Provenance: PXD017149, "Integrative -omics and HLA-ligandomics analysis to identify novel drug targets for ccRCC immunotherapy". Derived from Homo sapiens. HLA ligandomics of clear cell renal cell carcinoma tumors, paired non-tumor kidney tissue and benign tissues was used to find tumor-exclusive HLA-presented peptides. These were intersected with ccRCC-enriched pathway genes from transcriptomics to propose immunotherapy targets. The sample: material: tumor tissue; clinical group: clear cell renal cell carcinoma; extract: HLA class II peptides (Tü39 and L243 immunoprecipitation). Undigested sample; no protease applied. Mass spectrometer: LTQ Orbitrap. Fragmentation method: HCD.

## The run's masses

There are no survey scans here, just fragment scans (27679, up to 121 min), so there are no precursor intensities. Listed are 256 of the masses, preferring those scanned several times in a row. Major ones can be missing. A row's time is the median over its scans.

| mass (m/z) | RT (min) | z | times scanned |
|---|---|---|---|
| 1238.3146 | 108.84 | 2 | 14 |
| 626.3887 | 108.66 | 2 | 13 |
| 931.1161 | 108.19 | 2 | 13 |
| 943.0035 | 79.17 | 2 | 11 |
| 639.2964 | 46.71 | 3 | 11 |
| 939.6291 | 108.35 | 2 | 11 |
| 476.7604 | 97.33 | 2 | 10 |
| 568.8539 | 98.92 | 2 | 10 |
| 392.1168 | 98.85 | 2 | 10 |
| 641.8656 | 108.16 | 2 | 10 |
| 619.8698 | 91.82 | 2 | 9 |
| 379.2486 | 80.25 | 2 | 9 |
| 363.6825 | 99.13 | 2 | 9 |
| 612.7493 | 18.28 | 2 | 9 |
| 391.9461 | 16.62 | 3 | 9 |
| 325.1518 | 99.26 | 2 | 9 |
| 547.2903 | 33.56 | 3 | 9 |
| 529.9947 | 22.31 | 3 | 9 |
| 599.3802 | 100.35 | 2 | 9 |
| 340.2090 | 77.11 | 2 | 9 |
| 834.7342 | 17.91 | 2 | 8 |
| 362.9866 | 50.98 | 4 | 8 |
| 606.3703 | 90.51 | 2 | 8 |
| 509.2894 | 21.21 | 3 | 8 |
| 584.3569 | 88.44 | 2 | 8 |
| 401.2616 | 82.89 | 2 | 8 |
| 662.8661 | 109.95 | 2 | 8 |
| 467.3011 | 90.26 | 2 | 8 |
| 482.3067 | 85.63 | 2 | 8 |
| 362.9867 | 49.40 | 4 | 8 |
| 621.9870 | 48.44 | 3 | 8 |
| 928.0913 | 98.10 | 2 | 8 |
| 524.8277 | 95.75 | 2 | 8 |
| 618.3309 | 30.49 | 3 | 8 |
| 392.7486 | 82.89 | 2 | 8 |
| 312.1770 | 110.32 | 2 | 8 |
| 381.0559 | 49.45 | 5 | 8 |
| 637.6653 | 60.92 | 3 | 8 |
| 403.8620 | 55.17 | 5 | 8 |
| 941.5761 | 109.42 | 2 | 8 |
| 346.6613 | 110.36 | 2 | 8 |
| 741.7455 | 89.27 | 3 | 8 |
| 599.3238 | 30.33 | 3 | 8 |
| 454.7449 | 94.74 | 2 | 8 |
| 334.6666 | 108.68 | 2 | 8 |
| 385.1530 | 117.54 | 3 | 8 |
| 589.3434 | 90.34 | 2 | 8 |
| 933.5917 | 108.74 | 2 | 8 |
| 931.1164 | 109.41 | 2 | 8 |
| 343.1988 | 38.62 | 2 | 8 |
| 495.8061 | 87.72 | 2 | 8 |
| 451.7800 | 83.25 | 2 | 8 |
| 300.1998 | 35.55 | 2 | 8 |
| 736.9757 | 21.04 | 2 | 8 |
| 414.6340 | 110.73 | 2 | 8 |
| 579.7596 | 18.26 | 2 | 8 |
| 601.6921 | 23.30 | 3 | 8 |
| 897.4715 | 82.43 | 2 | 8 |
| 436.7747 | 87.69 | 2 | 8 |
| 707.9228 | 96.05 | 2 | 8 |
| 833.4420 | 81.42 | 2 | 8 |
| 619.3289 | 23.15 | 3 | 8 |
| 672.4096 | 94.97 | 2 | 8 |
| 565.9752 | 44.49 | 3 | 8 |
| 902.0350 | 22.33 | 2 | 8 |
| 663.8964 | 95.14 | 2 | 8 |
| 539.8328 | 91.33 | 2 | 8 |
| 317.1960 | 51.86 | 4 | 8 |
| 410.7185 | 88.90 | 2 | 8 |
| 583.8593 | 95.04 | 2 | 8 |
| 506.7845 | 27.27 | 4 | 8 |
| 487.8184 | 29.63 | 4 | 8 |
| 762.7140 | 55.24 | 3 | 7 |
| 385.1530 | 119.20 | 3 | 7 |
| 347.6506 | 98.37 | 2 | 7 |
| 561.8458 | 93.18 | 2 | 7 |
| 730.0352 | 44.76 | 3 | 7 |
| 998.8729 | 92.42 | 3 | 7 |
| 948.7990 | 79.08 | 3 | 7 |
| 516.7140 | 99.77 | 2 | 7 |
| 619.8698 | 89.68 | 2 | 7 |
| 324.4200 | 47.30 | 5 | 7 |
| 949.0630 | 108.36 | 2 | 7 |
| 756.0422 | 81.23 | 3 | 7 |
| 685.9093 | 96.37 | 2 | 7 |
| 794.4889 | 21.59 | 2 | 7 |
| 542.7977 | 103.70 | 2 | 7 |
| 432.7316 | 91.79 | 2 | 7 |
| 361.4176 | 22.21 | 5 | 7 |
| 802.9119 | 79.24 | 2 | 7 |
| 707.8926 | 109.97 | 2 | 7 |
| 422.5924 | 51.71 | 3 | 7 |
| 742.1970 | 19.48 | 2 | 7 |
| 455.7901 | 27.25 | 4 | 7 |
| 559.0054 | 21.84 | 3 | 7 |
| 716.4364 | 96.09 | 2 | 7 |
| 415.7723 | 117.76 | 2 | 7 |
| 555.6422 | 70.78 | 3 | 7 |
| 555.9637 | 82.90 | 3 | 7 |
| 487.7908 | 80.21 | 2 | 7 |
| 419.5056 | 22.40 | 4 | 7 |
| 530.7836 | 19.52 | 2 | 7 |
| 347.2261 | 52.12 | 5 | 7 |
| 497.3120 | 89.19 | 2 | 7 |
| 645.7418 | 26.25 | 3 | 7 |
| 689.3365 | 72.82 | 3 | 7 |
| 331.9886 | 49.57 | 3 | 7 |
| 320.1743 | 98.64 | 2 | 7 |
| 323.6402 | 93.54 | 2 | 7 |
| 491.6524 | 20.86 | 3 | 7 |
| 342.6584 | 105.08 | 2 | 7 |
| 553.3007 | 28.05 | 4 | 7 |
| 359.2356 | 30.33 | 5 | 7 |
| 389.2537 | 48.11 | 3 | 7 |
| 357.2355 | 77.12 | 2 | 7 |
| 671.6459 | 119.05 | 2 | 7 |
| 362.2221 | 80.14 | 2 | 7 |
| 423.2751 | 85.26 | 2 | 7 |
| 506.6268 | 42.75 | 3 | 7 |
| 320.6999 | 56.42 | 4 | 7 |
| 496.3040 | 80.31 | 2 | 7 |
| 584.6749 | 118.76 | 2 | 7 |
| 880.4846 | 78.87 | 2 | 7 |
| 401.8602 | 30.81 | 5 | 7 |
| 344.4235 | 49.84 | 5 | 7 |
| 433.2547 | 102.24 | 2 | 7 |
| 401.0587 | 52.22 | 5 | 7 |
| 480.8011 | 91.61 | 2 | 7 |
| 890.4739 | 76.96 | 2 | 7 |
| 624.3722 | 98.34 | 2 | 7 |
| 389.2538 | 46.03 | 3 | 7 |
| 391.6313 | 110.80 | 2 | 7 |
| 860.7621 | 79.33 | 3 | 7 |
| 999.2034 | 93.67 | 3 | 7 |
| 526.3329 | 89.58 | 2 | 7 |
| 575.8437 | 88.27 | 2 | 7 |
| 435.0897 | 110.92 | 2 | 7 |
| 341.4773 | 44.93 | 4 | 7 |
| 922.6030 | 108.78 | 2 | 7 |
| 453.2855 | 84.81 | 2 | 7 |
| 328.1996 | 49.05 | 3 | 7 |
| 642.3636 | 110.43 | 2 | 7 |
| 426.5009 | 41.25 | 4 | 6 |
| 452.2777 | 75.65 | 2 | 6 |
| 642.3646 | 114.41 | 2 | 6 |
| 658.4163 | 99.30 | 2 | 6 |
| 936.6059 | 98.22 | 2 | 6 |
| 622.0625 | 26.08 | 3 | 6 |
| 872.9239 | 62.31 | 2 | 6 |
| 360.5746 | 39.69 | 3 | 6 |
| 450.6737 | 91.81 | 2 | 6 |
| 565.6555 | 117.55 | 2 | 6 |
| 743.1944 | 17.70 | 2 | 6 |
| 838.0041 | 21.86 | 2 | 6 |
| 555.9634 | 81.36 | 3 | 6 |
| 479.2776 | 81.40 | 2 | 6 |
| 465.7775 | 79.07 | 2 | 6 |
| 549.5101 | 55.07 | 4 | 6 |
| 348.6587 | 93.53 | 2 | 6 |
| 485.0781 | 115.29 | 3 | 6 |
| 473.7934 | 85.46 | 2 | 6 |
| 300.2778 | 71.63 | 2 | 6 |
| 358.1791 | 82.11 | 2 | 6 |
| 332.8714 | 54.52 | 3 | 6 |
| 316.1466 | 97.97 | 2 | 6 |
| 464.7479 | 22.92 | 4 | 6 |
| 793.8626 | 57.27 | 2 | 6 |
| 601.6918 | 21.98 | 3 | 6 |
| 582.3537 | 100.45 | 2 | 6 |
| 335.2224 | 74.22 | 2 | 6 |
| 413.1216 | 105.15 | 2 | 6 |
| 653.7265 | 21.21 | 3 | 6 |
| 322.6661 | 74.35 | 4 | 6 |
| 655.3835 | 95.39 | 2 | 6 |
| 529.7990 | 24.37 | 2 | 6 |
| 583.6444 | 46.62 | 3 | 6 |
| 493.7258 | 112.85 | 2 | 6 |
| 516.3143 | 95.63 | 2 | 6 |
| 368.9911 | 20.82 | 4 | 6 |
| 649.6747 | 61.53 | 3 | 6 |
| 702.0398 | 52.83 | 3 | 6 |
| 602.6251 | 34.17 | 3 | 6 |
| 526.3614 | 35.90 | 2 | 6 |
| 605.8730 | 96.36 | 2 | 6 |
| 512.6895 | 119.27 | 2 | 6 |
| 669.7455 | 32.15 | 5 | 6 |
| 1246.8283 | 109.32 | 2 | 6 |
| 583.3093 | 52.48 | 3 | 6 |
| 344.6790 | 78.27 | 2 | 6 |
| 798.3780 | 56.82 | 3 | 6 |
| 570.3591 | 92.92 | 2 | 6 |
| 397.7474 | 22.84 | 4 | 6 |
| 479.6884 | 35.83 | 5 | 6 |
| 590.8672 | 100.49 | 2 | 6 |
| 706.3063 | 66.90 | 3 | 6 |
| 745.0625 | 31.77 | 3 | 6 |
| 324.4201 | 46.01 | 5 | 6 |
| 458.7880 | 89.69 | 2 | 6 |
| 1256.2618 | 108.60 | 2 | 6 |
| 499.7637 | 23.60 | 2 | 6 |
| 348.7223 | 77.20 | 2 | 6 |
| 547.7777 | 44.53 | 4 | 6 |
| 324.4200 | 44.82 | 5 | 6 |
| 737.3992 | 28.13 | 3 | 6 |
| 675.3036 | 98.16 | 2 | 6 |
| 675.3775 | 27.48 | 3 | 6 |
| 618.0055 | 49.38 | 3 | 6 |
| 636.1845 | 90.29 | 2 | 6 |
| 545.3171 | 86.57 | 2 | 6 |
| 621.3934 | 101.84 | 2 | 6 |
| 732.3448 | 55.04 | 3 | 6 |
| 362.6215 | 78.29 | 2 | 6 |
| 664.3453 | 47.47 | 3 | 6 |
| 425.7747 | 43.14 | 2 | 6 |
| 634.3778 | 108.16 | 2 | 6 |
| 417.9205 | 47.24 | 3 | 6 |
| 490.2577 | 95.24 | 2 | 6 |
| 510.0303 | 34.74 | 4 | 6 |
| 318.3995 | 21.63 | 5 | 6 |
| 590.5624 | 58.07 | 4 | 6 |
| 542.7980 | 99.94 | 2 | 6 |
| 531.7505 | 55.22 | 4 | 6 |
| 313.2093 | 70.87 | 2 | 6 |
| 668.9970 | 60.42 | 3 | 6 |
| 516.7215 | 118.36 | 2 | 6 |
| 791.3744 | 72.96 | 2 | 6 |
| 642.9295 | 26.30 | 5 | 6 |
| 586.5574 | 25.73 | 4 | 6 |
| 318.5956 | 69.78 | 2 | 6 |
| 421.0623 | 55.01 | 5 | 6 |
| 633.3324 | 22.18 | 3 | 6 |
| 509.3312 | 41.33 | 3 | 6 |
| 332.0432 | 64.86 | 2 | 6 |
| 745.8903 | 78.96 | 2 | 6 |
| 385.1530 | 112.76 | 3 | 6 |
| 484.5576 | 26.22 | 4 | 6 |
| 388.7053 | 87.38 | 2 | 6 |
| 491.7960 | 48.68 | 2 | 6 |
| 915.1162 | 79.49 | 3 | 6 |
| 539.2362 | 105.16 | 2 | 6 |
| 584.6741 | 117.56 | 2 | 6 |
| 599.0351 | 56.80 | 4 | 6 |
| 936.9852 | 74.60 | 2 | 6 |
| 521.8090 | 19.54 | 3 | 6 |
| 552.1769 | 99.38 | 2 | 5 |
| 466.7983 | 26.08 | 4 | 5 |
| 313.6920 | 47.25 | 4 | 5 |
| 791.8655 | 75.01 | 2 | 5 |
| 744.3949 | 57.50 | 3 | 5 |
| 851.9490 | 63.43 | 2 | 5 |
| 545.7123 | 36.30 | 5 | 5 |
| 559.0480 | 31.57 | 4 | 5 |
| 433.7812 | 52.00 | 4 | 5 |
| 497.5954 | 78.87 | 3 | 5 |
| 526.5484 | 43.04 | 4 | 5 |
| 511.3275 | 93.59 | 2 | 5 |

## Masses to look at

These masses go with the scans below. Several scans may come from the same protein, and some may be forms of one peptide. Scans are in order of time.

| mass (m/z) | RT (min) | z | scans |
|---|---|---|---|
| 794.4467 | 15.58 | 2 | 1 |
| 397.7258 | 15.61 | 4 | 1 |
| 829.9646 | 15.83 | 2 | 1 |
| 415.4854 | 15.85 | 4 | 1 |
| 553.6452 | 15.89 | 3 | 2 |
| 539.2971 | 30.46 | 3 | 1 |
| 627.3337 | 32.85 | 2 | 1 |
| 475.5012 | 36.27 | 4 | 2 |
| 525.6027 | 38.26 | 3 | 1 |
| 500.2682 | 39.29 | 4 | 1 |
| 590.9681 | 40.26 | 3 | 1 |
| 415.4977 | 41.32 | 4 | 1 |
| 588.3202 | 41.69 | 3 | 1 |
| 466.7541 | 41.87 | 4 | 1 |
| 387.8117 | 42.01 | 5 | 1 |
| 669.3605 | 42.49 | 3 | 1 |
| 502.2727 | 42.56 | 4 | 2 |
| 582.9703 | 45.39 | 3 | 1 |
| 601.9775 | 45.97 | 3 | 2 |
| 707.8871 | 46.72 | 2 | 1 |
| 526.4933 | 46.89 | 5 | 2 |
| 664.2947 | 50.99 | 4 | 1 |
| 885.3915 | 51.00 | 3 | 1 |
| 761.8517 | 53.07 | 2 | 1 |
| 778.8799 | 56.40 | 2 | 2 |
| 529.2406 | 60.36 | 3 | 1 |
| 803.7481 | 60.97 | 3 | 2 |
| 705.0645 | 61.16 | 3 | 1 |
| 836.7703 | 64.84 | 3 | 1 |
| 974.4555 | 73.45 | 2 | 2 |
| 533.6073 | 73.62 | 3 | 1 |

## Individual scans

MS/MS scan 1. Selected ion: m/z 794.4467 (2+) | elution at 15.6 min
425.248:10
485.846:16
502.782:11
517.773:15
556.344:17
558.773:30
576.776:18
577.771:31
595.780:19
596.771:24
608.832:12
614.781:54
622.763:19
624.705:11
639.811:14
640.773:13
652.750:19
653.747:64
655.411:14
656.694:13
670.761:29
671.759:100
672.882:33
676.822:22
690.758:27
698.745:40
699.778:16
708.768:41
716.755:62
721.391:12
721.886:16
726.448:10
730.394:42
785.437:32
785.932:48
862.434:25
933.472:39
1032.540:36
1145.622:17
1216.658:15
First choice: KDKAIVAHNRHGNK, 0.99
Source protein: Platelet endothelial cell adhesion molecule (PECAM1, P16284)
Peak annotations:
425.248: b4-H2O
556.344: b5
608.832: y11²⁺
655.411: b6
672.882: y12²⁺
721.391: b13²⁺
721.886: y13-NH3²⁺
726.448: b7
730.394: y13²⁺
785.437: p-H2O²⁺
785.932: p-NH3²⁺
862.434: y7
933.472: y8
1032.540: y9
1145.622: y10
1216.658: y11

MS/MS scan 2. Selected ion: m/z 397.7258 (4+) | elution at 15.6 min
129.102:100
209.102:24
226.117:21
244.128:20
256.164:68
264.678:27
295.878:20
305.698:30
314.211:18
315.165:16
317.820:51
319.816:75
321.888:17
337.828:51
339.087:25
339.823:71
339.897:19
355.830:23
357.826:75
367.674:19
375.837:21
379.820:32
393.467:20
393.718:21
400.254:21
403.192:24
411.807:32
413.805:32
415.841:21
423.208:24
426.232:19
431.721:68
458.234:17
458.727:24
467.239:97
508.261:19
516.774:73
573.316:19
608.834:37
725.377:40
First choice: KDKAIVAHNRHGNK, 0.99
Source protein: Platelet endothelial cell adhesion molecule (PECAM1, P16284)
Peak annotations:
129.102: y1-H2O
226.117: b2-H2O
244.128: b2
315.165: internal DKA
393.467: p-NH3⁴⁺
393.718: p-NH3⁴⁺ isotope
423.208: y7-NH3²⁺
426.232: b4-NH3
431.721: y7²⁺
458.727: y8-NH3²⁺
467.239: y8²⁺
508.261: y9-NH3²⁺
516.774: y9²⁺
573.316: y10²⁺
608.834: y11²⁺
725.377: y6

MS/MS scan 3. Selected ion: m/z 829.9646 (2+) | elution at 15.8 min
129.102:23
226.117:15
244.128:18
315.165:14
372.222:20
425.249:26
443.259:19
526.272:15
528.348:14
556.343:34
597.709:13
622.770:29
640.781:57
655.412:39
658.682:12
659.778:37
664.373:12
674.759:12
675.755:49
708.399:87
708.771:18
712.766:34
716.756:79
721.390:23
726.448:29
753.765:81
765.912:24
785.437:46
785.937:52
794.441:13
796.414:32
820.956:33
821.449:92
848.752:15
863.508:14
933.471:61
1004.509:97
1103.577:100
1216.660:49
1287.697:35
Compared with scan 1, the neutral mass is about 71.04 Da heavier. Recurring here: that scan's b5, b6, b7 and b13²⁺. Moved by the same mass: scan 1's y7 to 933.471 (y8 here), y8 to 1004.509 (y9 here), y9 to 1103.577 (y10 here), y10 to 1216.660 (y11 here), y11 to 1287.697 (y12 here).
First choice: KDKAIVAHNRHGNKA, 0.99
Source protein: Platelet endothelial cell adhesion molecule (PECAM1, P16284)
Peak annotations:
226.117: b2-H2O
244.128: b2
315.165: y3-NH3
372.222: b3
425.249: b4-H2O
443.259: b4
526.272: y5
528.348: a5
556.343: b5
655.412: b6
664.373: b12²⁺
708.399: y13²⁺
721.390: b13²⁺
726.448: b7
765.912: y14²⁺
785.437: b14²⁺
785.937: b14²⁺ isotope
796.414: y7
820.956: p-H2O²⁺
821.449: p-NH3²⁺
863.508: b8
933.471: y8
1004.509: y9
1103.577: y10
1216.660: y11
1287.697: y12

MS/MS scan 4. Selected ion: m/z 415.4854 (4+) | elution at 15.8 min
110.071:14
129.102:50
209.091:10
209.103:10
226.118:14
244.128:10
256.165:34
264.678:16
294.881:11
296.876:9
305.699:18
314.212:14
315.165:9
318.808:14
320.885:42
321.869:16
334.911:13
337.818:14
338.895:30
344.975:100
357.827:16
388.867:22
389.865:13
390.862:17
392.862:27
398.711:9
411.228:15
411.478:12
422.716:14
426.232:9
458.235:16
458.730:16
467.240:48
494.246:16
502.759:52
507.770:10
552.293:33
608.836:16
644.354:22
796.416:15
Relative to scan 2, this peptide measures about 71.04 Da heavier. Shared peaks include scan 2's b2. Shifted by that mass, divided by the ion's charge: that scan's y6 to 796.416 (y7 here), y7²⁺ to 467.240 (y8²⁺ here), y8²⁺ to 502.759 (y9²⁺ here), y9²⁺ to 552.293 (y10²⁺ here), y10²⁺ to 608.836 (y11²⁺ here).
First choice: KDKAIVAHNRHGNKA, 0.99
Source protein: Platelet endothelial cell adhesion molecule (PECAM1, P16284)
Peak annotations:
110.071: imm H
226.118: b2-H2O
244.128: b2
315.165: y3-NH3
398.711: y7²⁺
411.228: p-NH3⁴⁺
411.478: p-NH3⁴⁺ isotope
426.232: b4-NH3
458.730: y8-NH3²⁺
467.240: y8²⁺
494.246: y9-NH3²⁺
502.759: y9²⁺
552.293: y10²⁺
608.836: y11²⁺
644.354: y12²⁺
796.416: y7

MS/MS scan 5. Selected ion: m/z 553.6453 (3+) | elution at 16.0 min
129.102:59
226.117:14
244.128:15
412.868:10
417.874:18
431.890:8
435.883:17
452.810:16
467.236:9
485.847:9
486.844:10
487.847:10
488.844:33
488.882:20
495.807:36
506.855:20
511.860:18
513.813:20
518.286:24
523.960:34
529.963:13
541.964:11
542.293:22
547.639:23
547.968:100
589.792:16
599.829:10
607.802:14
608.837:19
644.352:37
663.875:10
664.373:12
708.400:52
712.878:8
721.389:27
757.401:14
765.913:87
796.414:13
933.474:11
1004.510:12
The same neutral mass as scan 3, in a different charge state and at about the same time. Recurring here: that scan's b2, b12²⁺, b13²⁺, y7, y8, y9, y13²⁺ and y14²⁺.
First choice: KDKAIVAHNRHGNKA, 0.99
Source protein: Platelet endothelial cell adhesion molecule (PECAM1, P16284)
Peak annotations:
226.117: b2-H2O
244.128: b2
467.236: y8²⁺
547.639: p-H2O³⁺
547.968: p-NH3³⁺
608.837: y11²⁺
644.352: y12²⁺
664.373: b12²⁺
708.400: y13²⁺
712.878: b13-NH3²⁺
721.389: b13²⁺
757.401: y14-NH3²⁺
765.913: y14²⁺
796.414: y7
933.474: y8
1004.510: y9

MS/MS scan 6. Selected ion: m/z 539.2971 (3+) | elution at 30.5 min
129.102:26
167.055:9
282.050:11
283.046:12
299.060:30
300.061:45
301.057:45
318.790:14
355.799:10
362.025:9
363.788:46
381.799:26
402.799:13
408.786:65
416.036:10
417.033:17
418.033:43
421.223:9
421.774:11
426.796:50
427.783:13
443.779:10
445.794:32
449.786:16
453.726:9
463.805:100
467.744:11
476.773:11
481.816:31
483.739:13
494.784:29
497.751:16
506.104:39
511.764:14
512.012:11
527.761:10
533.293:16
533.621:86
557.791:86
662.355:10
First choice: NRRVWELSKANSR, 0.60
Source protein: Antithrombin-III (SERPINC1, P01008), if the peptide is right
Peak annotations:
421.223: b6²⁺
533.293: p-H2O³⁺
533.621: p-NH3³⁺
662.355: y6

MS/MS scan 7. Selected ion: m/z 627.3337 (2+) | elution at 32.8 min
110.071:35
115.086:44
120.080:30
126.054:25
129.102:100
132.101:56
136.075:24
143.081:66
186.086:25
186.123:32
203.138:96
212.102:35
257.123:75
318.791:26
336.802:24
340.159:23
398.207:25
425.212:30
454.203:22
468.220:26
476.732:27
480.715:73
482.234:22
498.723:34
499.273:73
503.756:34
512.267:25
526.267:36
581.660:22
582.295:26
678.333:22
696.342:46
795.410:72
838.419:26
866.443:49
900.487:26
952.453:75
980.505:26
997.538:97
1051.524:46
First choice: AANPNQNKNVAL, 0.99
Source protein: ELAV-like protein 1 (ELAVL1, Q15717)
Peak annotations:
115.086: a2
132.101: y1
143.081: b2
186.086: internal AN
203.138: y2
212.102: internal NP
257.123: b3
340.159: internal PNQ
454.203: internal NPNQ
468.220: b5
476.732: b9²⁺
499.273: y9²⁺
526.267: b10²⁺
582.295: internal PNQNK
696.342: internal PNQNKN
838.419: b8
900.487: y8
952.453: b9
980.505: y9-NH3
997.538: y9
1051.524: b10

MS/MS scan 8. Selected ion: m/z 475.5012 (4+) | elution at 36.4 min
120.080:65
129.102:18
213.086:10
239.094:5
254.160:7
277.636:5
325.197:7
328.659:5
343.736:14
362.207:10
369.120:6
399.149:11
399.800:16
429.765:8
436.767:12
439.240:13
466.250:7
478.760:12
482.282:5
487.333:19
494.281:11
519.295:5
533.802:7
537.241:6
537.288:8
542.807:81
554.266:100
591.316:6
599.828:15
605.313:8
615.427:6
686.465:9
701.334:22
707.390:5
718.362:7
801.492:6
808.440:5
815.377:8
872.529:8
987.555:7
First choice: RPANDFNPDADAKALRK, 0.99
Source protein: Annexin A6 (ANXA6, P08133)
Peak annotations:
120.080: imm F
129.102: y1-H2O
213.086: internal PD
254.160: b2
277.636: b5²⁺
325.197: b3
343.736: y6²⁺
362.207: y10³⁺
399.149: internal PDAD
436.767: y8²⁺
439.240: b4
487.333: y4
494.281: y9²⁺
533.802: y10-H2O²⁺
537.241: b5-NH3
542.807: y10²⁺
554.266: b5
591.316: y11-NH3²⁺
599.828: y11²⁺
615.427: y5
686.465: y6
701.334: b6
801.492: y7
815.377: b7
872.529: y8
987.555: y9

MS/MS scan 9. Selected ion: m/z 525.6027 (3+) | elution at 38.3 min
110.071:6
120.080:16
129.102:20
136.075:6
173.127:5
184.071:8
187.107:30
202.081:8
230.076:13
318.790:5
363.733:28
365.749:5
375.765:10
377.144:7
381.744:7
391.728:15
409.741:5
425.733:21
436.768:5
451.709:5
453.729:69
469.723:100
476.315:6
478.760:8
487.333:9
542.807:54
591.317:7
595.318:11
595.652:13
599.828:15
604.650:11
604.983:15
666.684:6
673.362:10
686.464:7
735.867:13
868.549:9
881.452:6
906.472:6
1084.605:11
Compared with scan 8, the neutral mass is about 324.19 Da lighter. The peaks in common include scan 8's y4, y6, y8²⁺, y10²⁺ and y11²⁺. Shifted by that mass: scan 8's b5 to 230.076 (b2 here), b6 to 377.144 (b3 here).
First choice: NDFNPDADAKALRK, 0.90
Source protein: Annexin A6 (ANXA6, P08133)
Peak annotations:
120.080: imm F
129.102: y1-H2O
202.081: a2
230.076: b2
377.144: b3
436.768: y8²⁺
487.333: y4
542.807: y10²⁺
591.317: y11-NH3²⁺
599.828: y11²⁺
673.362: y12²⁺
686.464: y6
1084.605: y10

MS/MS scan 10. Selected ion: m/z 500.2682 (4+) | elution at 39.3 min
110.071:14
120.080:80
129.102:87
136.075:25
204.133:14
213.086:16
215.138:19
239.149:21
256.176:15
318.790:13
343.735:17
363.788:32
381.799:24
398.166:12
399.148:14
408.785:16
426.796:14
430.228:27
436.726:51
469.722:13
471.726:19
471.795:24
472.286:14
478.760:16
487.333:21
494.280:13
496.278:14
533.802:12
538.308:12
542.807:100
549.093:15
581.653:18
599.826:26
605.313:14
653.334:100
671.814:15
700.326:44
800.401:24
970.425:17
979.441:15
Relative to scan 8, the neutral mass is about 99.07 Da heavier. Recurring here: scan 8's y4, y6²⁺, y9²⁺, y10²⁺ and y11²⁺. Moved by the same mass: scan 8's b4 to 538.308 (b5 here), b5 to 653.334 (b6 here), b6 to 800.401 (b7 here).
First choice: VRPANDFNPDADAKALRK, 0.90
Source protein: Annexin A6 (ANXA6, P08133)
Peak annotations:
120.080: b2-NH3²⁺
129.102: y1-H2O
213.086: internal PD
239.149: b2-NH3
256.176: b2
343.735: y6²⁺
398.166: internal PAND
399.148: internal PDAD
487.333: y4
494.280: y9²⁺
533.802: y10-H2O²⁺
538.308: b5
542.807: y10²⁺
599.826: y11²⁺
653.334: b6
800.401: b7

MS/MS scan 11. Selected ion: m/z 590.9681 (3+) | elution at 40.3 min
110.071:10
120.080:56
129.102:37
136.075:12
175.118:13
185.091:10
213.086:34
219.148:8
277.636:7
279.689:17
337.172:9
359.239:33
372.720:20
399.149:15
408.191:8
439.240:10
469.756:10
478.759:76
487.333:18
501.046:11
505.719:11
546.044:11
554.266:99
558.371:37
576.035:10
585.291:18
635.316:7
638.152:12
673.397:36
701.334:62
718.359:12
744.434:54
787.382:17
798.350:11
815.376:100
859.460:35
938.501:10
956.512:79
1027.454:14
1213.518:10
Compared with scan 8, this peptide measures about 128.09 Da lighter. Shared peaks include scan 8's b4, b5, b5²⁺, b6 and b7. Moved by the same mass, divided by the ion's charge: that scan's y4 to 359.239 (y3 here), y5 to 487.333 (y4 here), y6 to 558.371 (y5 here), y6²⁺ to 279.689 (y5²⁺ here), y7 to 673.397 (y6 here).
First choice: RPANDFNPDADAKALR, 0.99
Source protein: Annexin A6 (ANXA6, P08133)
Peak annotations:
120.080: imm F
175.118: y1
185.091: internal PD-CO
213.086: internal PD
277.636: b5²⁺
279.689: y5²⁺
359.239: y3
372.720: y7²⁺
399.149: internal PDAD
408.191: b7²⁺
439.240: b4
469.756: y9-H2O²⁺
478.759: y9²⁺
487.333: y4
505.719: b9-NH3²⁺
554.266: b5
558.371: y5
585.291: p-NH3³⁺
673.397: y6
701.334: b6
744.434: y7
787.382: a7
798.350: b7-NH3
815.376: b7
859.460: y8
938.501: y9-H2O
956.512: y9
1027.454: b9
1213.518: b11

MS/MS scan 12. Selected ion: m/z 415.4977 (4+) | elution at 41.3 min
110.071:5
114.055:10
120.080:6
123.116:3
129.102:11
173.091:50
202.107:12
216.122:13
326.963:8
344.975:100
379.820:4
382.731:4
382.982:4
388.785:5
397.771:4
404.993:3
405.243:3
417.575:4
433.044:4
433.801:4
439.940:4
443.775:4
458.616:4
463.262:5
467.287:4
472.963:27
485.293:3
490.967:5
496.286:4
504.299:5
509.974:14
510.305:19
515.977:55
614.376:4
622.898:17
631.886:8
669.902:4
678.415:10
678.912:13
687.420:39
First choice: (ac)-AEVRKFTKRLSKPG, 0.90
Source protein: Dedicator of cytokinesis protein 11 (DOCK11, Q5JSL3)
Peak annotations:
114.055: b1
120.080: imm F
173.091: y2
439.940: y11³⁺
443.775: y8²⁺
472.963: y12³⁺
515.977: y13³⁺

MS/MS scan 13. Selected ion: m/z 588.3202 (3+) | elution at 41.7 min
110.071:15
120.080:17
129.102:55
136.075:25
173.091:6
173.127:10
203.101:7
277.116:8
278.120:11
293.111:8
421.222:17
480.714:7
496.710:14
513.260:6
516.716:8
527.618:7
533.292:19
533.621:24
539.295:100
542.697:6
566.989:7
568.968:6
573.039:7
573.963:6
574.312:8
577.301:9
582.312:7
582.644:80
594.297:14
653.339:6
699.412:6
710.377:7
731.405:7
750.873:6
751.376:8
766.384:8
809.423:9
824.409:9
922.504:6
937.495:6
First choice: NRRVWELSKANSRF, 0.60
Source protein: Antithrombin-III (SERPINC1, P01008), if the peptide is right
Peak annotations:
120.080: imm F
421.222: b6²⁺
582.312: p-H2O³⁺
582.644: p-NH3³⁺
594.297: y5
809.423: y7
824.409: b6-NH3
922.504: y8
937.495: b7-NH3

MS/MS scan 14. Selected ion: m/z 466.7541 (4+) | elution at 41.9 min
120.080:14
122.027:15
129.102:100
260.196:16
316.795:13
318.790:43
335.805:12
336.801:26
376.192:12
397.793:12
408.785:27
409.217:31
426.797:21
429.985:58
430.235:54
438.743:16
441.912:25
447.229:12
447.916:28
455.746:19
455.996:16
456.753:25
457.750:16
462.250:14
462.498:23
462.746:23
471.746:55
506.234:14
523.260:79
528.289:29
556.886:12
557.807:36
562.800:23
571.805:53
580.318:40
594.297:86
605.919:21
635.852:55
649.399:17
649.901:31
First choice: TNRRVWELSKANSRF, 0.90
Source protein: Antithrombin-III (SERPINC1, P01008)
Peak annotations:
120.080: imm F
409.217: y3
447.916: b11³⁺
462.250: p-H2O⁴⁺
462.498: p-NH3⁴⁺
462.746: b7-H2O²⁺
471.746: b7²⁺
506.234: y4-NH3
523.260: y4
528.289: b8²⁺
562.800: b9-H2O²⁺
571.805: b9²⁺
594.297: y5
635.852: b10²⁺

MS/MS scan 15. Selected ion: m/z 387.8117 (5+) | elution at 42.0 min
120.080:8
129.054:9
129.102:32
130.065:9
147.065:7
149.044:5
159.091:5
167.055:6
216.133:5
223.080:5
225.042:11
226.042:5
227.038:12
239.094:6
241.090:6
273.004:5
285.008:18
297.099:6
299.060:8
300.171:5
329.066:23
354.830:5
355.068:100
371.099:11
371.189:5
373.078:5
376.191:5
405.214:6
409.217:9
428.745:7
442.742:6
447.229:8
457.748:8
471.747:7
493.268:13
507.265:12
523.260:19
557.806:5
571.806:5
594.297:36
Compared with scan 14, the neutral mass is about 71.03 Da heavier. The peaks in common include scan 14's y3, y4 and y5. Moved by the same mass, divided by the ion's charge: scan 14's b7²⁺ to 507.265 (b8²⁺ here).
First choice: ATNRRVWELSKANSRF, 0.90
Source protein: Antithrombin-III (SERPINC1, P01008)
Peak annotations:
120.080: imm F
159.091: imm W
300.171: b5²⁺
405.214: y7²⁺
409.217: y3
442.742: b7²⁺
507.265: b8²⁺
523.260: y4
594.297: y5

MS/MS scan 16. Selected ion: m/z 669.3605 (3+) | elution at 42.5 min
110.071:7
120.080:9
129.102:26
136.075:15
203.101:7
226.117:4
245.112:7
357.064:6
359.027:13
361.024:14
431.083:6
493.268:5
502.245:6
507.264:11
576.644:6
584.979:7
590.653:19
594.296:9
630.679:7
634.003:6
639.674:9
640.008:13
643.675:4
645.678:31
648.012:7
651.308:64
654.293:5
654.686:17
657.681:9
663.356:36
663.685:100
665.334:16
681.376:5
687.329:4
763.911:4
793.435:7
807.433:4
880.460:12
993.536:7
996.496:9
Against scan 15, this peptide measures about 71.04 Da heavier. Shared peaks include that scan's b8²⁺. Moved by the same mass: scan 15's y4 to 594.296 (y5 here), y5 to 665.334 (y6 here).
First choice: ATNRRVWELSKANSRFA, 0.90
Source protein: Antithrombin-III (SERPINC1, P01008)
Peak annotations:
120.080: imm F
507.264: b8²⁺
594.296: y5
645.678: y16³⁺
663.356: p-H2O³⁺
663.685: p-NH3³⁺
665.334: y6
681.376: b6-NH3
763.911: b13²⁺
793.435: y7
807.433: b14²⁺
880.460: y8
993.536: y9
996.496: b8-NH3

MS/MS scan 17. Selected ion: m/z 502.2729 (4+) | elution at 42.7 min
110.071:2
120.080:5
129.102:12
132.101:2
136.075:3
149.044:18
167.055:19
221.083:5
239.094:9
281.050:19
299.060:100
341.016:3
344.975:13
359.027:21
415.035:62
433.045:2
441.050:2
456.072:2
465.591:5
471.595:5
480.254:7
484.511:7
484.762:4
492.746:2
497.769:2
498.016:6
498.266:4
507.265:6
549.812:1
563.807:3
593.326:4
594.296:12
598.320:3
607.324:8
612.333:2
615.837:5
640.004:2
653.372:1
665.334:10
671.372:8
Same neutral mass as scan 16, in a different charge state and at about the same time. Shared peaks include scan 16's b8²⁺, y5 and y6.
First choice: ATNRRVWELSKANSRFA, 0.90
Source protein: Antithrombin-III (SERPINC1, P01008)
Peak annotations:
120.080: imm F
471.595: b12³⁺
480.254: y4
484.511: y16⁴⁺
484.762: y16⁴⁺ isotope
497.769: p-H2O⁴⁺
498.016: p-NH3⁴⁺
498.266: p-NH3⁴⁺ isotope
507.265: b8²⁺
563.807: b9²⁺
594.296: y5
598.320: b10-H2O²⁺
607.324: b10²⁺
665.334: y6
671.372: b11²⁺

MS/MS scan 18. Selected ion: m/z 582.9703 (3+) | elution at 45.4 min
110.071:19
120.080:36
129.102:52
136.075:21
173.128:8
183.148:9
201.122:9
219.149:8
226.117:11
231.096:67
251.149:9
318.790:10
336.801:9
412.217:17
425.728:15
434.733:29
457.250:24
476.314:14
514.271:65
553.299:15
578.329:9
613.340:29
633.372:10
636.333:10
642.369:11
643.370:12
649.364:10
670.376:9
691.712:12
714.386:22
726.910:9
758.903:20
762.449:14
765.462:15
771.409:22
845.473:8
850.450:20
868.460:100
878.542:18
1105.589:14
First choice: IHSTRIHIM(ox)PSLNPD, 0.90
Source protein: Carboxypeptidase E (CPE, P16870)
Peak annotations:
110.071: imm H
231.096: y2
251.149: b2
553.299: b9²⁺
636.333: b11-H2O²⁺
758.903: b13²⁺
845.473: b7
1105.589: b9
Apparently also in the isolation window: IPQKIAVQPGTVGPQGR, charge 3, m/z 582.67; its peaks: y4 457.250, y5 514.271, y6 613.340, y7 714.386, y8 771.409, y9 868.460, b8 878.542

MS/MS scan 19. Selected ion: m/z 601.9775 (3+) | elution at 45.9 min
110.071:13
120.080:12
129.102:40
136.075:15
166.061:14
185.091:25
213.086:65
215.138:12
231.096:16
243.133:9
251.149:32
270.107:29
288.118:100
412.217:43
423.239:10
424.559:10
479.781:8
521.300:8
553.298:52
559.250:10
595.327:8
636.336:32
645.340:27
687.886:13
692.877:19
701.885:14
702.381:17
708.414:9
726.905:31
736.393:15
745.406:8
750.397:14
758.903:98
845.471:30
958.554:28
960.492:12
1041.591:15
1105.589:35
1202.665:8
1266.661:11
Relative to scan 18, this peptide measures about 57.02 Da heavier. The peaks in common include that scan's b2, b7, b9, b9²⁺ and b13²⁺. Moved by the same mass: that scan's y2 to 288.118 (y3 here).
First choice: IHSTRIHIM(ox)PSLNPDG, 0.99
Source protein: Carboxypeptidase E (CPE, P16870)
Peak annotations:
110.071: imm H
185.091: internal PS
213.086: internal PD
251.149: b2
270.107: y3-H2O
288.118: y3
412.217: internal PSLN
423.239: b7²⁺
479.781: b8²⁺
553.298: b9²⁺
595.327: b5
636.336: b11-H2O²⁺
645.340: b11²⁺
692.877: b12-H2O²⁺
701.885: b12²⁺
702.381: b12²⁺ isotope
708.414: b6
750.397: b13-NH3²⁺
758.903: b13²⁺
845.471: b7
958.554: b8
1041.591: b9-CH4SO
1105.589: b9

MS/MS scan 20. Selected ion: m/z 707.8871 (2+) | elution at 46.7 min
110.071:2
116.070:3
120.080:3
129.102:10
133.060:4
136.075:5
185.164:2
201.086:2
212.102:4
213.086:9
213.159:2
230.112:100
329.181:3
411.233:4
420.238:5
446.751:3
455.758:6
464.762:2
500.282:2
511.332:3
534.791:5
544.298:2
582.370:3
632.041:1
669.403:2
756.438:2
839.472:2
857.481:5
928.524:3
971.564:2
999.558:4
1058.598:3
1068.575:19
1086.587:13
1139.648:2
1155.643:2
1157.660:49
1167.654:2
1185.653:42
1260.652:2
First choice: AGRLLASSTAASVPN, 0.99
Source protein: Sialoadhesin (SIGLEC1, Q9BZZ2)
Peak annotations:
133.060: y1
212.102: y2-H2O
213.086: y2-NH3
230.112: y2
329.181: y3
420.238: b9-H2O²⁺
455.758: b10-H2O²⁺
464.762: b10²⁺
500.282: b11²⁺
511.332: b5
534.791: b12-H2O²⁺
582.370: b6
669.403: b7
756.438: b8
839.472: b9-H2O
857.481: b9
928.524: b10
971.564: a11
999.558: b11
1058.598: a12
1068.575: b12-H2O
1086.587: b12
1157.660: a13
1167.654: b13-H2O
1185.653: b13

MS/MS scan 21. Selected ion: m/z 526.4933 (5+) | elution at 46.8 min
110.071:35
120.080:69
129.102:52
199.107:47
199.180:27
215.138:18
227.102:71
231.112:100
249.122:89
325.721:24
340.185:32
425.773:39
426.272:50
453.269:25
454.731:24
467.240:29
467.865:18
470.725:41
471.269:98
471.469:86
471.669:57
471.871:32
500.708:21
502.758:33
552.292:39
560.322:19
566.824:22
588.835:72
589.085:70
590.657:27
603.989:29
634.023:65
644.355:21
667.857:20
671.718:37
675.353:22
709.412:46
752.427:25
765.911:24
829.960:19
Compared with scan 5, the neutral mass is about 969.52 Da heavier. The peaks in common include that scan's y8²⁺, y12²⁺ and y14²⁺.
First choice: EFPEIIIQKDKAIVAHNRHGNKA, 0.90
Source protein: Platelet endothelial cell adhesion molecule (PECAM1, P16284)
Peak annotations:
110.071: imm H
120.080: imm F
249.122: a2
340.185: internal PEI
453.269: internal PEII
467.240: y8²⁺
471.269: y21⁵⁺
471.469: y21⁵⁺ isotope
471.669: y21⁵⁺ 2nd isotope
471.871: y21⁵⁺ 3rd isotope
502.758: y9²⁺
552.292: y10²⁺
634.023: y17³⁺
644.355: y12²⁺
671.718: y18³⁺
709.412: y19³⁺
752.427: y20³⁺
765.911: y14²⁺
829.960: y15²⁺

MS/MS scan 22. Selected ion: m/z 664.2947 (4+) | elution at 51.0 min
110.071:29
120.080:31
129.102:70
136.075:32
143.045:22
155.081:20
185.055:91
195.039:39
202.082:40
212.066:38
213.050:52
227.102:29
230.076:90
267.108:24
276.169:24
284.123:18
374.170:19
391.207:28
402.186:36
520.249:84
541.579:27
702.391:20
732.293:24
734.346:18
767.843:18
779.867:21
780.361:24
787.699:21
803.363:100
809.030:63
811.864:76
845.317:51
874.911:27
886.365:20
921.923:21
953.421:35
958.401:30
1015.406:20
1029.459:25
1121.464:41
First choice: DNPGVHEPGEPEFKYIGNM(ox)HGNEA, 0.90
Source protein: Carboxypeptidase E (CPE, P16870)
Peak annotations:
110.071: imm H
120.080: imm F
136.075: imm Y
155.081: internal PG
202.082: a2
212.066: b2-H2O
213.050: b2-NH3
227.102: internal EP
230.076: b2
267.108: internal HE
276.169: internal FK
284.123: internal EPG
374.170: internal PEF
391.207: internal PGVH
520.249: internal PGVHE
541.579: y14³⁺
732.293: b7-NH3
779.867: y14-CH4SO²⁺
809.030: y22³⁺
811.864: y14²⁺
845.317: y8
886.365: b9-NH3
953.421: y17²⁺
958.401: y9
1015.406: b10-NH3
1121.464: y10

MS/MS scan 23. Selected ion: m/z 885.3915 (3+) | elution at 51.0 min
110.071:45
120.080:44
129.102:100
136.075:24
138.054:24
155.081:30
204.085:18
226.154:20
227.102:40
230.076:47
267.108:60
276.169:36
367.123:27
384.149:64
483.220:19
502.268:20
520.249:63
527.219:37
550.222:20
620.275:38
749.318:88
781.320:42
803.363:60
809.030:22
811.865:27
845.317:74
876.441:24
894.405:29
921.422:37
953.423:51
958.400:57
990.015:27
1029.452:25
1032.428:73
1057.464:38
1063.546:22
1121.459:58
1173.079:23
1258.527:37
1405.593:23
Same neutral mass as scan 22, at another charge and at about the same time. Shared peaks include scan 22's b2, y8, y9, y10, y14²⁺, y17²⁺ and y22³⁺.
First choice: DNPGVHEPGEPEFKYIGNM(ox)HGNEA, 0.99
Source protein: Carboxypeptidase E (CPE, P16870)
Peak annotations:
110.071: imm H
120.080: imm F
136.075: imm Y
155.081: internal PG
227.102: internal EP
230.076: b2
267.108: internal HE
276.169: internal FK
367.123: b4-NH3
384.149: b4
483.220: b5
520.249: internal PGVHE
527.219: y5
620.275: b6
749.318: b7
781.320: y8-CH4SO
809.030: y22³⁺
811.865: y14²⁺
845.317: y8
894.405: y9-CH4SO
921.422: y17-CH4SO²⁺
953.423: y17²⁺
958.400: y9
1032.428: b10
1057.464: y10-CH4SO
1121.459: y10
1258.527: b12
1405.593: b13

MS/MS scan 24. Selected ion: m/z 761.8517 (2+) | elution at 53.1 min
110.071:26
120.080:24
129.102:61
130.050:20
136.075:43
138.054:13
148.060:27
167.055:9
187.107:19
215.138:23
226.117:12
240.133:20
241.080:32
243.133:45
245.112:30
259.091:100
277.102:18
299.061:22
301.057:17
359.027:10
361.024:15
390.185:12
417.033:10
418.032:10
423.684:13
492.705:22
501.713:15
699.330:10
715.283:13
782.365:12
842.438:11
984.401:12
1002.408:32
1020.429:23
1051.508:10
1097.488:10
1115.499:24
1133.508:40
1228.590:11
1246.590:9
First choice: (pyro)-QKTGTAEM(ox)SSILEE, 0.99
Source protein: ATP synthase F(1) complex subunit alpha, mitochondrial (ATP5F1A, P25705)
Peak annotations:
130.050: y1-H2O
148.060: y1
215.138: internal LE-CO
240.133: b2
243.133: internal LE
259.091: y2-H2O
277.102: y2
390.185: y3
423.684: b8²⁺
501.713: b10-H2O²⁺
699.330: b7
782.365: b8-CH4SO
1002.408: b10-H2O
1020.429: b10
1115.499: b11-H2O
1133.508: b11
1228.590: b12-H2O
1246.590: b12

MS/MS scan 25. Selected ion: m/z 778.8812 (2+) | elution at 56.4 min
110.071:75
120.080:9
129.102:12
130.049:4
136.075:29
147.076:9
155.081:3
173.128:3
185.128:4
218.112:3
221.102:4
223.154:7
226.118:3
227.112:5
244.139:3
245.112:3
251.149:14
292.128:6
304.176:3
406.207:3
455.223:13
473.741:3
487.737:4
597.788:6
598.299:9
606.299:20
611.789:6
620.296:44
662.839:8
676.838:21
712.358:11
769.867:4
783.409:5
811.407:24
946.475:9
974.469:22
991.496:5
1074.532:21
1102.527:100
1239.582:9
First choice: SRFATTFYQHLAD, 0.99
Source protein: Antithrombin-III (SERPINC1, P01008)
Peak annotations:
110.071: imm H
120.080: imm F
136.075: imm Y
185.128: internal LA
223.154: internal HL-CO
227.112: b2-NH3
244.139: b2
251.149: internal HL
292.128: internal YQ
304.176: internal RF
406.207: b7²⁺
455.223: y4
487.737: b8²⁺
611.789: b10-NH3²⁺
620.296: b10²⁺
676.838: b11²⁺
712.358: b12²⁺
769.867: p-H2O²⁺
783.409: a7
811.407: b7
946.475: a8
974.469: b8
1074.532: a9
1102.527: b9
1239.582: b10

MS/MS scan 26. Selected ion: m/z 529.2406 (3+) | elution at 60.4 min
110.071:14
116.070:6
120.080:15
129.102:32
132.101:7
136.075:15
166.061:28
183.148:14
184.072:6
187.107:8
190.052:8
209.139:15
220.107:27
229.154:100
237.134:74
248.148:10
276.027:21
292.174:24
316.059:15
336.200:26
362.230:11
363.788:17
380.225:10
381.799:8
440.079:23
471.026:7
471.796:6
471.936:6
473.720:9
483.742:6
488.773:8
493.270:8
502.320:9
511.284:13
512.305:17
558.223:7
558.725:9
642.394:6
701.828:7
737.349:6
First choice: unknown

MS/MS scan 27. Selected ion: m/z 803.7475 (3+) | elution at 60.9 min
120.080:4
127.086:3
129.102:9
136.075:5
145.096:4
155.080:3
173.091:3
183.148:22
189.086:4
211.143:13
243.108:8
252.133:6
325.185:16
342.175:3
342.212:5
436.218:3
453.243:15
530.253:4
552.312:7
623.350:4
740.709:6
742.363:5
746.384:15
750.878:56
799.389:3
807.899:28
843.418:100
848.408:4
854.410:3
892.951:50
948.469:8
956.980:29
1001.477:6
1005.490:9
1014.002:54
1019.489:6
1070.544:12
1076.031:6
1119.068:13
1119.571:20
First choice: ATPLNQVANPNSAIFGGARPREE, 0.90
Source protein: Eukaryotic translation initiation factor 4H (EIF4H, Q15056)
Peak annotations:
120.080: imm F
145.096: a2
155.080: b2-H2O
173.091: b2
183.148: internal PL-CO
211.143: internal PL
243.108: internal NQ
252.133: b3-H2O
325.185: internal PLN
342.175: internal NQV
436.218: y8²⁺
453.243: internal PLNQ
530.253: y4
552.312: internal PLNQV
623.350: internal PLNQVA
742.363: y14-NH3²⁺
746.384: y21³⁺
750.878: y14²⁺
799.389: y15-NH3²⁺
807.899: y15²⁺
843.418: y16²⁺
854.410: y8-NH3
892.951: y17²⁺
948.469: y18-NH3²⁺
956.980: y18²⁺
1001.477: y9-NH3
1005.490: y19-NH3²⁺
1014.002: y19²⁺
1070.544: y20²⁺
1119.068: y21²⁺
1119.571: y21²⁺ isotope

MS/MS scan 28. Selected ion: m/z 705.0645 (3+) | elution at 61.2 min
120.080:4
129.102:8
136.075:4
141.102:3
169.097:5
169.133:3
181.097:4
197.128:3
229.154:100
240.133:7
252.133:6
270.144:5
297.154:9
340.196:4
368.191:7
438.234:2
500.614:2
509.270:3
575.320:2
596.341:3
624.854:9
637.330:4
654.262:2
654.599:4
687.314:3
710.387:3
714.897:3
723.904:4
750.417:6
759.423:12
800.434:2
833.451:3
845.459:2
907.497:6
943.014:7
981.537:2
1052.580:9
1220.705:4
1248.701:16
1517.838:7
First choice: ERKPAAGLSAAPVPTAPAAGAPL, 0.90
Source protein: Reticulon-4 (RTN4, Q9NQC3)
Peak annotations:
141.102: internal PA-CO
169.097: internal PA
169.133: internal PV-CO
197.128: internal PV
229.154: y2
240.133: internal PAA
252.133: internal PTA-H2O
270.144: internal PTA
297.154: internal PAAG
368.191: internal PAAGA
438.234: internal PTAPA
509.270: internal PTAPAA
575.320: b12²⁺
596.341: y7
624.854: b13²⁺
710.387: b7
714.897: b15-H2O²⁺
723.904: b15²⁺
750.417: y9-H2O
759.423: b16²⁺
907.497: b20²⁺
943.014: b21²⁺
981.537: b10
1052.580: b11
1220.705: a13
1248.701: b13
1517.838: b16

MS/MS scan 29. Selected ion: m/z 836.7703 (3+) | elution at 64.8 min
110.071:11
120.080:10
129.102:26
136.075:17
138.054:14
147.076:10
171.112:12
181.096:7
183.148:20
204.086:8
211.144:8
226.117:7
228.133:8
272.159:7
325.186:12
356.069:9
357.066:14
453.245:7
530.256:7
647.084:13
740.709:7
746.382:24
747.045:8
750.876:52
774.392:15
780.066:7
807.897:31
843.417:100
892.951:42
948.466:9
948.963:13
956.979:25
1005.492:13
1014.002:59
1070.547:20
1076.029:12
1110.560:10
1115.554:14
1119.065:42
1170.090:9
Relative to scan 27, this peptide measures about 99.07 Da heavier. The peaks in common include scan 27's y15²⁺, y16²⁺, y17²⁺, y18²⁺, y19²⁺, y20²⁺, y21²⁺ and y21³⁺. Moved by the same mass: scan 27's b2 to 272.159 (b3 here).
First choice: VATPLNQVANPNSAIFGGARPREE, 0.90
Source protein: Eukaryotic translation initiation factor 4H (EIF4H, Q15056)
Peak annotations:
120.080: imm F
171.112: b2
183.148: internal PL-CO
211.144: internal PL
228.133: internal LN
272.159: b3
325.186: internal PLN
453.245: internal PLNQ
530.256: y4
746.382: y21³⁺
750.876: y14²⁺
780.066: y22³⁺
807.897: y15²⁺
843.417: y16²⁺
892.951: y17²⁺
948.466: y18-NH3²⁺
948.963: y18-NH3²⁺ isotope
956.979: y18²⁺
1005.492: y19-NH3²⁺
1014.002: y19²⁺
1070.547: y20²⁺
1110.560: y21-NH3²⁺
1119.065: y21²⁺

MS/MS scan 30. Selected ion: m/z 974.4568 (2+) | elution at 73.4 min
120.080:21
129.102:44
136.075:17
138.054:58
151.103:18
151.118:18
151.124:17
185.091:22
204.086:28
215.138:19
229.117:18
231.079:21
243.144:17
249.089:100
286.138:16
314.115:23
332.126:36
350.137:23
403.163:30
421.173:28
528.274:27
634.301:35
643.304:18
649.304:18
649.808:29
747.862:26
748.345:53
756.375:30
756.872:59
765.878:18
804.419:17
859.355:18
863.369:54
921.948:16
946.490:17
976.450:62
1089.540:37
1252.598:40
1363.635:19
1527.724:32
First choice: M(ox)TTAFQYIIDNKGIDSD, 0.99
Source protein: Cathepsin S (CTSS, P25774)
Peak annotations:
120.080: imm F
136.075: imm Y
185.091: b2-CH4SO
229.117: internal ID
231.079: b2-H2O
243.144: internal NK
249.089: b2
286.138: b3-CH4SO
332.126: b3-H2O
350.137: b3
403.163: b4-H2O
421.173: b4
634.301: y6
748.345: y7
859.355: b7
863.369: y8
976.450: y9
1089.540: y10
1252.598: y11
1363.635: y12-NH3
1527.724: y13

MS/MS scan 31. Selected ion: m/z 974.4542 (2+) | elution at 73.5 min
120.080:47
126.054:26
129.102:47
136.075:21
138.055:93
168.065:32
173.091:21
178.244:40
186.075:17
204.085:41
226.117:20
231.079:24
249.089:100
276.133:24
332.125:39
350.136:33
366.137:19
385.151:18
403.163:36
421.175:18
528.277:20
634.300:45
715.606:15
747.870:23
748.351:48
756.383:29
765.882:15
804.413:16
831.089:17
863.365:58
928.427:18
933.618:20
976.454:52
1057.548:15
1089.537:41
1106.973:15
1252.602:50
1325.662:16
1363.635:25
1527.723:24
Same precursor as scan 30 and at about the same time. Shared peaks include that scan's b4, y6, y7, y8, y9, y10, y11 and y13.
First choice: M(ox)TTAFQYIIDNKGIDSD, 0.99
Source protein: Cathepsin S (CTSS, P25774)
Peak annotations:
120.080: imm F
136.075: imm Y
173.091: internal TA
231.079: b2-H2O
249.089: b2
276.133: internal FQ
332.125: b3-H2O
350.136: b3
403.163: b4-H2O
421.175: b4
634.300: y6
748.351: y7
863.365: y8
976.454: y9
1089.537: y10
1252.602: y11
1363.635: y12-NH3
1527.723: y13

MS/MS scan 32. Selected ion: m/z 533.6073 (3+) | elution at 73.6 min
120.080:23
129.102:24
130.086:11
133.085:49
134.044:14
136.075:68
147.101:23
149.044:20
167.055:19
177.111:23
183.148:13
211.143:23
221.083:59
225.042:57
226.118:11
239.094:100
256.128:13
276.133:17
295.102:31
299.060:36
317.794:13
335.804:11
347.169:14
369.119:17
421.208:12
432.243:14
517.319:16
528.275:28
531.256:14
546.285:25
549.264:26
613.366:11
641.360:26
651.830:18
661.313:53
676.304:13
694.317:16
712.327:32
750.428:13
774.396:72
First choice: TTAFQYIIDNKGID, 0.99
Source protein: Cathepsin S (CTSS, P25774)
Peak annotations:
120.080: imm F
134.044: y1
136.075: imm Y
256.128: b3-H2O
347.169: internal AFQ
421.208: b4
432.243: y4
528.275: y5-H2O
531.256: b5-H2O
546.285: y5
549.264: b5
661.313: y6
694.317: b6-H2O
712.327: b6
774.396: y7

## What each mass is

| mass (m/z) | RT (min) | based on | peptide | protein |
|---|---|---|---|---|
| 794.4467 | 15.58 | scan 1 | KDKAIVAHNRHGNK | PECAM1 |
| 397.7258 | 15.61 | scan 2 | KDKAIVAHNRHGNK | PECAM1 |
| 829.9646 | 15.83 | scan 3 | KDKAIVAHNRHGNKA | PECAM1 |
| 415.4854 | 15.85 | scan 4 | KDKAIVAHNRHGNKA | PECAM1 |
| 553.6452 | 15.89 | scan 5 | KDKAIVAHNRHGNKA | PECAM1 |
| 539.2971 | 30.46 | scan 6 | NRRVWELSKANSR (uncertain) | SERPINC1, if the peptide is right |
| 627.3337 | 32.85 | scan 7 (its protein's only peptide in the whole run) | AANPNQNKNVAL | ELAVL1 (rests on one peptide) |
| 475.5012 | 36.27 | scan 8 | RPANDFNPDADAKALRK | ANXA6 |
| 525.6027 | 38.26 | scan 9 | NDFNPDADAKALRK | ANXA6 |
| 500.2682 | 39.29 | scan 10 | VRPANDFNPDADAKALRK | ANXA6 |
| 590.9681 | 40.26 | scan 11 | RPANDFNPDADAKALR | ANXA6 |
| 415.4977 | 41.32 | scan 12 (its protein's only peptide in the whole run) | (ac)-AEVRKFTKRLSKPG | DOCK11 (rests on one peptide) |
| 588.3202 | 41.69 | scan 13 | NRRVWELSKANSRF (uncertain) | SERPINC1, if the peptide is right |
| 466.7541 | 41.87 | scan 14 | TNRRVWELSKANSRF | SERPINC1 |
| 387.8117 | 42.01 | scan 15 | ATNRRVWELSKANSRF | SERPINC1 |
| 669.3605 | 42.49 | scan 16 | ATNRRVWELSKANSRFA | SERPINC1 |
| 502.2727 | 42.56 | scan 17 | ATNRRVWELSKANSRFA | SERPINC1 |
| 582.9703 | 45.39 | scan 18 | IHSTRIHIM(ox)PSLNPD | CPE |
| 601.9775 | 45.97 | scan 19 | IHSTRIHIM(ox)PSLNPDG | CPE |
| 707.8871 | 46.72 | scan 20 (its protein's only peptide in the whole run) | AGRLLASSTAASVPN | SIGLEC1 (rests on one peptide) |
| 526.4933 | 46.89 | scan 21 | EFPEIIIQKDKAIVAHNRHGNKA | PECAM1 |
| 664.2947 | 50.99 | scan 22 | DNPGVHEPGEPEFKYIGNM(ox)HGNEA | CPE |
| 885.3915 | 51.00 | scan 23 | DNPGVHEPGEPEFKYIGNM(ox)HGNEA | CPE |
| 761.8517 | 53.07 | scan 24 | (pyro)-QKTGTAEM(ox)SSILEE | ATP5F1A |
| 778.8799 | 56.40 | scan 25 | SRFATTFYQHLAD | SERPINC1 |
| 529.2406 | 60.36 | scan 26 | no label | - |
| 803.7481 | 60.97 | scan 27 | ATPLNQVANPNSAIFGGARPREE | EIF4H |
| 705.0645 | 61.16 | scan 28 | ERKPAAGLSAAPVPTAPAAGAPL | RTN4 |
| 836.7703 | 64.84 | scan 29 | VATPLNQVANPNSAIFGGARPREE | EIF4H |
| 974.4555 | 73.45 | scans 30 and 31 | M(ox)TTAFQYIIDNKGIDSD | CTSS |
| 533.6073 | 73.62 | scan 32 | TTAFQYIIDNKGID | CTSS |

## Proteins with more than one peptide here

- Scans 1, 2, 3, 4, 5 and 21: 3 peptides of Platelet endothelial cell adhesion molecule (PECAM1, P16284). These scans cover residues 266-288 of its 738 residues.
- Scans 8, 9, 10 and 11: 4 peptides of Annexin A6 (ANXA6, P08133). These scans cover residues 357-374 of its 673 residues.
- Scans 14, 15, 16, 17 and 25: 4 peptides of Antithrombin-III (SERPINC1, P01008). These scans cover residues 75-100 of its 464 residues. Scans 6 and 13 may belong here too.
- Scans 18, 19, 22 and 23: 3 peptides of Carboxypeptidase E (CPE, P16870). These scans cover residues 95-118 and 146-161 of its 476 residues.
- Scans 27 and 29: 2 peptides of Eukaryotic translation initiation factor 4H (EIF4H, Q15056). These scans cover residues 218-241 of its 248 residues.
- Scans 30, 31 and 32: 2 peptides of Cathepsin S (CTSS, P25774). These scans cover residues 185-201 of its 331 residues.